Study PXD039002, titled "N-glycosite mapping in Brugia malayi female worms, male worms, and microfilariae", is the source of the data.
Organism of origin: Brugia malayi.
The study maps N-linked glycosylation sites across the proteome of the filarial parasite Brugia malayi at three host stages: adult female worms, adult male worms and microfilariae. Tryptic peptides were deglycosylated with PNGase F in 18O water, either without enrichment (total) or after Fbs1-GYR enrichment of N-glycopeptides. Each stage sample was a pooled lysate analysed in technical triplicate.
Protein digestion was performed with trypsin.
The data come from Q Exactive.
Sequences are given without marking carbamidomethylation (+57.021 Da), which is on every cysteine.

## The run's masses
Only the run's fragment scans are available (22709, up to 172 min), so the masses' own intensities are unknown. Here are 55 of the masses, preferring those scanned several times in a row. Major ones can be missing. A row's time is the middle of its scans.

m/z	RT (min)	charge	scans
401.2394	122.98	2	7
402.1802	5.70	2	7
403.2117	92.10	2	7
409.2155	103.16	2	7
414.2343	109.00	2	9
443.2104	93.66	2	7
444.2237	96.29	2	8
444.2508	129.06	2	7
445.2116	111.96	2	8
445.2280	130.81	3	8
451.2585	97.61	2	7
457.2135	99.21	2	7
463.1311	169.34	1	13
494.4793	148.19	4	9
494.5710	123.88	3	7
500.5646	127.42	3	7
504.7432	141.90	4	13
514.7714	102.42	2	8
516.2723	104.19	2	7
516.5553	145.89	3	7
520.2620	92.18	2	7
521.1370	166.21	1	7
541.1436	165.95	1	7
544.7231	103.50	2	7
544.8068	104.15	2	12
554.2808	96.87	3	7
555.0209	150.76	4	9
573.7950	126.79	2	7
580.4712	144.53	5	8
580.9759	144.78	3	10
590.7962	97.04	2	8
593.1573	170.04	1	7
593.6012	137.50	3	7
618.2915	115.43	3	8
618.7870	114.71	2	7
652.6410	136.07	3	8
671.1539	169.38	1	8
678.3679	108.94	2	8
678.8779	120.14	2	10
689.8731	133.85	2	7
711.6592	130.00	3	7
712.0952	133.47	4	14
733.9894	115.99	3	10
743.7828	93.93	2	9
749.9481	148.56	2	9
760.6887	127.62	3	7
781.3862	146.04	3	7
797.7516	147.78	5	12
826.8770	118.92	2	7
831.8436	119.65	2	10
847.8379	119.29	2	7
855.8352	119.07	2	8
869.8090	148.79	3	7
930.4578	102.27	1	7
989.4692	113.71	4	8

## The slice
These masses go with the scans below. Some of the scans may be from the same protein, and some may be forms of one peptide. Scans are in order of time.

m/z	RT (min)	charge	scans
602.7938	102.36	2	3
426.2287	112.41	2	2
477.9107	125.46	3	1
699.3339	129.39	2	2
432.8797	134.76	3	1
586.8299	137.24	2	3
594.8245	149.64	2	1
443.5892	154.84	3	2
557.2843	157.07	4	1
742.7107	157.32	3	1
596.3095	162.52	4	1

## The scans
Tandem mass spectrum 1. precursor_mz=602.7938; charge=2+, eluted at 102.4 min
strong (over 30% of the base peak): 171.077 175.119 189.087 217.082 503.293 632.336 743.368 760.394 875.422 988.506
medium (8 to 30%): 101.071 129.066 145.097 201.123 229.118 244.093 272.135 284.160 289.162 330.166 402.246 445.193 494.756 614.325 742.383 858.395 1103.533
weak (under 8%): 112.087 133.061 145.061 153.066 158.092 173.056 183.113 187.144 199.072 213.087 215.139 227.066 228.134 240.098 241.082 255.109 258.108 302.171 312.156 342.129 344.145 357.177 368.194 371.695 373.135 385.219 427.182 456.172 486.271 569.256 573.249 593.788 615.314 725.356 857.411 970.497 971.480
ID: TDLDQETLNR
Probability: 99%
Source protein: Bm3908 (Bm3908, A0A0H5SA23)
Marked peaks: 175.119 y1+ | 289.162 y2+ | 402.246 y3+ | 503.293 y4+ | 632.336 y5+ | 760.394 y6+ | 875.422 y7+ | 988.506 y8+ | 494.756 y8++ | 1103.533 y9+ | 217.082 b2+ | 330.166 b3+ | 445.193 b4+ | 573.249 b5+ | 158.092 y1-NH3+ | 272.135 y2-NH3+ | 385.219 y3-NH3+ | 486.271 y4-NH3+ | 614.325 y5-H2O+ | 615.314 y5-NH3+ | 742.383 y6-H2O+ | 743.368 y6-NH3+ | 371.695 y6-H2O++ | 857.411 y7-H2O+ | 858.395 y7-NH3+ | 970.497 y8-H2O+ | 971.480 y8-NH3+ | 199.072 b2-H2O+ | 312.156 b3-H2O+ | 427.182 b4-H2O+ | 189.087 a2+ | 302.171 a3+ | 593.788 precursor-H2O++ | 187.144 int(TL-CO) | 201.123 int(DL-CO) | 215.139 int(TL) | 228.134 int(LN) | 229.118 int(DL) | 240.098 int(QE-H2O) | 244.093 int(DQ) | 258.108 int(QE) | 344.145 int(DLD) | 357.177 int(LDQ) | 373.135 int(DQE) | 101.071 imm Q | 112.087 imm R-NH3

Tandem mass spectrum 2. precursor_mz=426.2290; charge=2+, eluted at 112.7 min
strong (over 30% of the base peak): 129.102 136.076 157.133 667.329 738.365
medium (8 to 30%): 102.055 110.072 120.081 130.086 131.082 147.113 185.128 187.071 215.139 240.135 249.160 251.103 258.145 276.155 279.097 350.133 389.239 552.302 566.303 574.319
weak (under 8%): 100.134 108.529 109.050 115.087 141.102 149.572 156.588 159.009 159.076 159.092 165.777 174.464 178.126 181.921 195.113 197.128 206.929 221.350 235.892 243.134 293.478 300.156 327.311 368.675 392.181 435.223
ID: LADYIEK
Probability: 99%
Source protein: Bm3908 (Bm3908, A0A0H5SA23)
Marked peaks: 147.113 y1+ | 276.155 y2+ | 389.239 y3+ | 552.302 y4+ | 667.329 y5+ | 738.365 y6+ | 185.128 b2+ | 300.156 b3+ | 129.102 y1-H2O+ | 130.086 y1-NH3+ | 258.145 y2-H2O+ | 157.133 a2+ | 159.076 int(AD-CO) | 187.071 int(AD) | 215.139 int(IE-CO) | 243.134 int(IE) | 251.103 int(DY-CO) | 279.097 int(DY) | 350.133 int(ADY) | 392.181 int(DYI) | 102.055 imm E | 136.076 imm Y

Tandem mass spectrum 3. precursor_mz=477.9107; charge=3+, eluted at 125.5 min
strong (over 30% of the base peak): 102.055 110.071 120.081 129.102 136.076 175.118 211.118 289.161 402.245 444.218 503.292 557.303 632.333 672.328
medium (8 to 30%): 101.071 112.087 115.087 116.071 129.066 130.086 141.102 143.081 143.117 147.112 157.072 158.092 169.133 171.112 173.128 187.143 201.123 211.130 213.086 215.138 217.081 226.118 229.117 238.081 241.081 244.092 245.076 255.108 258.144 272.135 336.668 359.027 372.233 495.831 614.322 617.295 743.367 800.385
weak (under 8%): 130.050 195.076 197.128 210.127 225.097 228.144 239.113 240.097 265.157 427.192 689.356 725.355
Compared with scan 1, the neutral mass is about 227.14 Da heavier. Shared peaks include scan 1's y1+, y2+, y3+, y4+ and y5+. Moved by the same mass: that scan's b2+ to 444.218 (b4+ here), b3+ to 557.303 (b5+ here), b4+ to 672.328 (b6+ here), b5+ to 800.385 (b7+ here).
ID: ARTDLDQETLNR
Probability: 99%
Source protein: Bm3908 (Bm3908, A0A0H5SA23)
Marked peaks: 175.118 y1+ | 289.161 y2+ | 402.245 y3+ | 503.292 y4+ | 632.333 y5+ | 228.144 b2+ | 444.218 b4+ | 557.303 b5+ | 672.328 b6+ | 336.668 b6++ | 800.385 b7+ | 158.092 y1-NH3+ | 272.135 y2-NH3+ | 614.322 y5-H2O+ | 743.367 y6-NH3+ | 211.118 b2-NH3+ | 427.192 b4-NH3+ | 187.143 int(TL-CO) | 197.128 int(TL-H2O) | 201.123 int(DL-CO) | 215.138 int(TL) | 217.081 int(TD) | 229.117 int(DL) | 244.092 int(DQ) | 101.071 imm Q | 102.055 imm E | 112.087 imm R-NH3

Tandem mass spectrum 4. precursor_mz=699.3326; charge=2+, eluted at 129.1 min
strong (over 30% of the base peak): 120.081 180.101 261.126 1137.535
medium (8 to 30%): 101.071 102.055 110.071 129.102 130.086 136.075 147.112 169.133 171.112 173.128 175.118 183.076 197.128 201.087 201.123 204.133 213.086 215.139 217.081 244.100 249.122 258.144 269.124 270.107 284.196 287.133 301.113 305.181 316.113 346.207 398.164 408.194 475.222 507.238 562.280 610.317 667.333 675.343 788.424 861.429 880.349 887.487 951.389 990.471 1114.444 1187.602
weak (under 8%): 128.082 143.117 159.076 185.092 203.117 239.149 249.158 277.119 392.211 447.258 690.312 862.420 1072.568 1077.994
ID: IM(ox)FEGELSEAQK
Probability: 99%
Source protein: Bm3908 (Bm3908, A0A0H5SA23)
Marked peaks: 147.112 y1+ | 346.207 y3+ | 562.280 y5+ | 861.429 y8+ | 990.471 y9+ | 1137.535 y10+ | 261.126 b2+ | 408.194 b3+ | 129.102 y1-H2O+ | 130.086 y1-NH3+ | 258.144 y2-NH3+ | 197.128 b2-CH4SO+ | 667.333 precursor-CH4SO++ | 316.113 int(EGE) | 101.071 imm Q | 102.055 imm E | 120.081 imm F

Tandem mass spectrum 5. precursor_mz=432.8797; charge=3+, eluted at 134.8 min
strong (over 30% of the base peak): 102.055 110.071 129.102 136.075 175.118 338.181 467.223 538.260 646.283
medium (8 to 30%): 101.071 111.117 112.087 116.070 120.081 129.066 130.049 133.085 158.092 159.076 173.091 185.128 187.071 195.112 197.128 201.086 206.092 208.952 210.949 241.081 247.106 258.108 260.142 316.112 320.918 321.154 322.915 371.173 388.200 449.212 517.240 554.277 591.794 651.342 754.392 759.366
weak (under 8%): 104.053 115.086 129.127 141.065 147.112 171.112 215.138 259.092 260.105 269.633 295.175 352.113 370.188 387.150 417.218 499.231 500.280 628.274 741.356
ID: KMQEELAEYR
Probability: 99%
Source protein: Bm3908 (Bm3908, A0A0H5SA23)
Marked peaks: 175.118 y1+ | 338.181 y2+ | 467.223 y3+ | 538.260 y4+ | 269.633 y4++ | 651.342 y5+ | 260.142 b2+ | 388.200 b3+ | 517.240 b4+ | 646.283 b5+ | 759.366 b6+ | 158.092 y1-NH3+ | 321.154 y2-NH3+ | 449.212 y3-H2O+ | 370.188 b3-H2O+ | 371.173 b3-NH3+ | 499.231 b4-H2O+ | 628.274 b5-H2O+ | 741.356 b6-H2O+ | 173.091 int(AE-CO) | 185.128 int(LA) | 201.086 int(AE) | 241.081 int(EE-H2O) | 258.108 int(QE) | 259.092 int(EE) | 260.105 int(MQ) | 387.150 int(QEE) | 101.071 imm Q | 102.055 imm E | 104.053 imm M | 112.087 imm R-NH3 | 136.075 imm Y

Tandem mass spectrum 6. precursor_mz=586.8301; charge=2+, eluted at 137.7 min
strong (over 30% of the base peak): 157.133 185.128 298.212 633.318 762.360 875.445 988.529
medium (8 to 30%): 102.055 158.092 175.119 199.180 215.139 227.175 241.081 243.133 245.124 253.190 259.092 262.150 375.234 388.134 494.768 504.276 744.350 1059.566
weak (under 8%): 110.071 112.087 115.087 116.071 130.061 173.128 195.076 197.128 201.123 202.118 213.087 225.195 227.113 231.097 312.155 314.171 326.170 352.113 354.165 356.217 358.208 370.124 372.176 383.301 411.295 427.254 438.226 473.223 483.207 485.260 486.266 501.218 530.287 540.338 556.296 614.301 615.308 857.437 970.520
ID: IALLEEEISR
Probability: 99%
Source protein: Bm3908 (Bm3908, A0A0H5SA23)
Marked peaks: 175.119 y1+ | 262.150 y2+ | 375.234 y3+ | 504.276 y4+ | 633.318 y5+ | 762.360 y6+ | 875.445 y7+ | 438.226 y7++ | 988.529 y8+ | 494.768 y8++ | 1059.566 y9+ | 530.287 y9++ | 185.128 b2+ | 298.212 b3+ | 411.295 b4+ | 540.338 b5+ | 158.092 y1-NH3+ | 245.124 y2-NH3+ | 358.208 y3-NH3+ | 486.266 y4-H2O+ | 615.308 y5-H2O+ | 744.350 y6-H2O+ | 857.437 y7-H2O+ | 970.520 y8-H2O+ | 157.133 a2+ | 383.301 a4+ | 173.128 int(IS-CO) | 199.180 int(LL-CO) | 201.123 int(IS) | 215.139 int(LE-CO) | 227.175 int(LL) | 231.097 int(EE-CO) | 241.081 int(EE-H2O) | 243.133 int(LE) | 259.092 int(EE) | 354.165 int(LEE-H2O) | 356.217 int(LLE) | 370.124 int(EEE-H2O) | 372.176 int(LEE) | 388.134 int(EEE) | 427.254 int(ALLE) | 485.260 int(LLEE) | 501.218 int(LEEE) | 102.055 imm E | 112.087 imm R-NH3

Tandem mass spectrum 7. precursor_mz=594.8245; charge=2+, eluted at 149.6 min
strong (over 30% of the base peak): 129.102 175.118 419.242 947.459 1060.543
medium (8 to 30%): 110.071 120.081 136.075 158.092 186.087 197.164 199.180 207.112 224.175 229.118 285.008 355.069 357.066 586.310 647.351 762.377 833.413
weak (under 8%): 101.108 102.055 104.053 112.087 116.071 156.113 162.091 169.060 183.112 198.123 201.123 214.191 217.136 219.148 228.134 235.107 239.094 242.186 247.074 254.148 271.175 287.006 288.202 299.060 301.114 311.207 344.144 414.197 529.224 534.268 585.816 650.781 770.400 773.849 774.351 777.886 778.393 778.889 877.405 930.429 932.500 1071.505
ID: KLNADLDMLR
Probability: 99%
Source protein: Bm3908 (Bm3908, A0A0H5SA23)
Marked peaks: 175.118 y1+ | 288.202 y2+ | 419.242 y3+ | 534.268 y4+ | 647.351 y5+ | 762.377 y6+ | 833.413 y7+ | 947.459 y8+ | 1060.543 y9+ | 242.186 b2+ | 770.400 b7+ | 158.092 y1-NH3+ | 271.175 y2-NH3+ | 930.429 y8-NH3+ | 224.175 b2-H2O+ | 101.108 a1+ | 214.191 a2+ | 585.816 precursor-H2O++ | 586.310 precursor-NH3++ | 186.087 int(NA) | 201.123 int(DL-CO) | 228.134 int(LN) | 229.118 int(DL) | 247.074 int(DM) | 301.114 int(NAD) | 344.144 int(DLD) | 414.197 int(LNAD) | 104.053 imm M | 112.087 imm R-NH3

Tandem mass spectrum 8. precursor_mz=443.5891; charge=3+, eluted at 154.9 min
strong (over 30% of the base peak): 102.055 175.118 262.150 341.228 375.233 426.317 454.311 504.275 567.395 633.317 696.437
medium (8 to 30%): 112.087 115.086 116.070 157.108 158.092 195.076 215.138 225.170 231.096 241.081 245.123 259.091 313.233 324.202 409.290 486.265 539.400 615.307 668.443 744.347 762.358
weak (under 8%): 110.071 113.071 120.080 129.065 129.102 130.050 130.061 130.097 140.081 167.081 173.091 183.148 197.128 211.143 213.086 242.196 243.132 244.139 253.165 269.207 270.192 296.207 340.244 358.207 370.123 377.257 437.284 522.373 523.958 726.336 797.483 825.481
Relative to scan 6, this peptide measures about 156.10 Da heavier. The peaks in common include scan 6's y1+, y2+, y3+, y4+, y5+ and y6+. Shifted by that mass: scan 6's b2+ to 341.228 (b3+ here), b3+ to 454.311 (b4+ here), b4+ to 567.395 (b5+ here), b5+ to 696.437 (b6+ here).
ID: RIALLEEEISR
Probability: 99%
Source protein: Bm3908 (Bm3908, A0A0H5SA23)
Marked peaks: 175.118 y1+ | 262.150 y2+ | 375.233 y3+ | 504.275 y4+ | 633.317 y5+ | 762.358 y6+ | 270.192 b2+ | 341.228 b3+ | 454.311 b4+ | 567.395 b5+ | 696.437 b6+ | 825.481 b7+ | 157.108 y1-H2O+ | 158.092 y1-NH3+ | 244.139 y2-H2O+ | 245.123 y2-NH3+ | 358.207 y3-NH3+ | 486.265 y4-H2O+ | 615.307 y5-H2O+ | 744.347 y6-H2O+ | 253.165 b2-NH3+ | 324.202 b3-NH3+ | 437.284 b4-NH3+ | 242.196 a2+ | 313.233 a3+ | 426.317 a4+ | 539.400 a5+ | 668.443 a6+ | 797.483 a7+ | 215.138 int(LE-CO) | 231.096 int(EE-CO) | 241.081 int(EE-H2O) | 243.132 int(LE) | 259.091 int(EE) | 102.055 imm E | 112.087 imm R-NH3

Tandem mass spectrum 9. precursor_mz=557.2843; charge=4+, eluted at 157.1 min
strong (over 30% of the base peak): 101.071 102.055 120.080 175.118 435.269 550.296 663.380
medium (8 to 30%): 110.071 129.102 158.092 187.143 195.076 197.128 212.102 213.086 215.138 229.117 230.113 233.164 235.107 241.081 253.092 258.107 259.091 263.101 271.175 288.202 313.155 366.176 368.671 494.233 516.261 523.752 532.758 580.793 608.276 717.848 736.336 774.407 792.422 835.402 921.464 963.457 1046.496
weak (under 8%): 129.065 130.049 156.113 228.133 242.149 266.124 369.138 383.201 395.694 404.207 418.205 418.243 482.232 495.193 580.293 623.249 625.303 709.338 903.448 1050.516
ID: IDHQNQVQTLQEEIDFIR
Probability: 99%
Source protein: Bm3908 (Bm3908, A0A0H5SA23)
Marked peaks: 175.118 y1+ | 288.202 y2+ | 435.269 y3+ | 550.296 y4+ | 663.380 y5+ | 792.422 y6+ | 921.464 y7+ | 229.117 b2+ | 366.176 b3+ | 494.233 b4+ | 608.276 b5+ | 736.336 b6+ | 368.671 b6++ | 835.402 b7+ | 418.205 b7++ | 963.457 b8+ | 482.232 b8++ | 532.758 b9++ | 717.848 b12++ | 158.092 y1-NH3+ | 271.175 y2-NH3+ | 418.243 y3-NH3+ | 774.407 y6-H2O+ | 903.448 y7-H2O+ | 516.261 y8-H2O++ | 1046.496 b9-H2O+ | 523.752 b9-H2O++ | 580.293 b10-H2O++ | 709.338 b12-NH3++ | 187.143 int(TL-CO) | 197.128 int(TL-H2O) | 212.102 int(QT-H2O) | 215.138 int(TL) | 228.133 int(QV) | 230.113 int(QT) | 235.107 int(DF-CO) | 241.081 int(EE-H2O) | 242.149 int(LQ) | 253.092 int(DH) | 258.107 int(QE) | 259.091 int(EE) | 263.101 int(DF) | 266.124 int(HQ) | 495.193 int(DHQN) | 101.071 imm Q | 102.055 imm E | 110.071 imm H | 120.080 imm F | 580.793 b10-H2O++ isotope

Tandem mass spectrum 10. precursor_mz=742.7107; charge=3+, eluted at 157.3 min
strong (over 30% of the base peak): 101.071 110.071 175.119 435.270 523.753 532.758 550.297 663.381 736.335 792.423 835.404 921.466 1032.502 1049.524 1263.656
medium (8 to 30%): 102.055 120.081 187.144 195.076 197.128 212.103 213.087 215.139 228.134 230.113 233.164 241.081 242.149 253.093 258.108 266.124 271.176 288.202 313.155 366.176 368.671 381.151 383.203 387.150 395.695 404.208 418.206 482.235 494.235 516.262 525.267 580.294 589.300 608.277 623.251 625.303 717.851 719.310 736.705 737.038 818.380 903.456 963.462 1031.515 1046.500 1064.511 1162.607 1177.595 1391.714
Same neutral mass as scan 9, at another charge and at about the same time. Shared peaks include that scan's b12++, y1+, y2+, y3+, y4+, y5+, y6+ and y7+.
ID: IDHQNQVQTLQEEIDFIR
Probability: 99%
Source protein: Bm3908 (Bm3908, A0A0H5SA23)
Marked peaks: 175.119 y1+ | 288.202 y2+ | 435.270 y3+ | 550.297 y4+ | 663.381 y5+ | 792.423 y6+ | 921.466 y7+ | 1049.524 y8+ | 525.267 y8++ | 1162.607 y9+ | 1263.656 y10+ | 1391.714 y11+ | 366.176 b3+ | 494.235 b4+ | 608.277 b5+ | 736.335 b6+ | 368.671 b6++ | 835.404 b7+ | 418.206 b7++ | 963.462 b8+ | 482.235 b8++ | 1064.511 b9+ | 532.758 b9++ | 1177.595 b10+ | 589.300 b10++ | 717.851 b12++ | 271.176 y2-NH3+ | 903.456 y7-H2O+ | 1031.515 y8-H2O+ | 1032.502 y8-NH3+ | 516.262 y8-H2O++ | 719.310 b6-NH3+ | 818.380 b7-NH3+ | 1046.500 b9-H2O+ | 523.753 b9-H2O++ | 580.294 b10-H2O++ | 736.705 precursor-H2O+++ | 737.038 precursor-NH3+++ | 187.144 int(TL-CO) | 197.128 int(TL-H2O) | 212.103 int(QT-H2O) | 215.139 int(TL) | 228.134 int(QV) | 230.113 int(QT) | 242.149 int(LQ) | 253.093 int(DH) | 258.108 int(QE) | 266.124 int(HQ) | 381.151 int(DHQ) | 387.150 int(QEE) | 101.071 imm Q | 102.055 imm E | 110.071 imm H | 120.081 imm F

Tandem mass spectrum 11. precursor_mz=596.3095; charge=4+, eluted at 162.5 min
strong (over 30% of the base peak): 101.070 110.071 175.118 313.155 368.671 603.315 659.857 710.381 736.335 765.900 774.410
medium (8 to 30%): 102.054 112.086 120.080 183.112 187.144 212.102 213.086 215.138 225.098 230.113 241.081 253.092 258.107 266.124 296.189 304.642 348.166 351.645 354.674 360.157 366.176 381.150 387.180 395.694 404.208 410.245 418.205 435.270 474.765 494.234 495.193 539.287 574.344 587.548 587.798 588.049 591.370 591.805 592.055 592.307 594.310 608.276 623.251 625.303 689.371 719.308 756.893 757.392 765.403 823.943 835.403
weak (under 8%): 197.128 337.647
Against scan 10, this peptide measures about 156.10 Da heavier. Shared peaks include that scan's b3+, b4+, b5+, b6+, b6++, b7+, b7++ and y1+. Moved by the same mass, divided by the ion's charge: that scan's y3+ to 591.370 (y4+ here), y8++ to 603.315 (y9++ here).
ID: IDHQNQVQTLQEEIDFIRR
Probability: 99%
Source protein: Bm3908 (Bm3908, A0A0H5SA23)
Marked peaks: 175.118 y1+ | 591.370 y4+ | 296.189 y4++ | 410.245 y6++ | 474.765 y7++ | 539.287 y8++ | 603.315 y9++ | 659.857 y10++ | 710.381 y11++ | 774.410 y12++ | 823.943 y13++ | 366.176 b3+ | 494.234 b4+ | 608.276 b5+ | 304.642 b5++ | 736.335 b6+ | 368.671 b6++ | 835.403 b7+ | 418.205 b7++ | 574.344 y4-NH3+ | 689.371 y5-NH3+ | 594.310 y9-H2O++ | 765.403 y12-H2O++ | 765.900 y12-NH3++ | 348.166 b3-H2O+ | 719.308 b6-NH3+ | 360.157 b6-NH3++ | 591.805 precursor-H2O++++ | 592.055 precursor-NH3++++ | 187.144 int(TL-CO) | 197.128 int(TL-H2O) | 212.102 int(QT-H2O) | 215.138 int(TL) | 225.098 int(DH-CO) | 230.113 int(QT) | 253.092 int(DH) | 258.107 int(QE) | 266.124 int(HQ) | 381.150 int(DHQ) | 495.193 int(DHQN) | 101.070 imm Q | 102.054 imm E | 110.071 imm H | 112.086 imm R-NH3 | 120.080 imm F | 592.307 precursor-NH3++++ isotope

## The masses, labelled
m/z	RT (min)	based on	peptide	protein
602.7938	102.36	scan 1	TDLDQETLNR	Bm3908 (A0A0H5SA23)
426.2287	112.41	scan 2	LADYIEK	Bm3908 (A0A0H5SA23)
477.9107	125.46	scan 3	ARTDLDQETLNR	Bm3908 (A0A0H5SA23)
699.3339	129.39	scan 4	IM(ox)FEGELSEAQK	Bm3908 (A0A0H5SA23)
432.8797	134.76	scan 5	KMQEELAEYR	Bm3908 (A0A0H5SA23)
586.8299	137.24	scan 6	IALLEEEISR	Bm3908 (A0A0H5SA23)
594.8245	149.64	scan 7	KLNADLDMLR	Bm3908 (A0A0H5SA23)
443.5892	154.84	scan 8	RIALLEEEISR	Bm3908 (A0A0H5SA23)
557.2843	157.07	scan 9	IDHQNQVQTLQEEIDFIR	Bm3908 (A0A0H5SA23)
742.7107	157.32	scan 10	IDHQNQVQTLQEEIDFIR	Bm3908 (A0A0H5SA23)
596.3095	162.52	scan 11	IDHQNQVQTLQEEIDFIRR	Bm3908 (A0A0H5SA23)

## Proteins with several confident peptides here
- Scans 1, 2, 3, 4, 5, 6, 7, 8, 9, 10 and 11: 10 peptides of Bm3908 (Bm3908, A0A0H5SA23). These scans cover residues 80-86, 96-105, 117-128, 146-155, 187-197 and 212-242 of its 573 residues.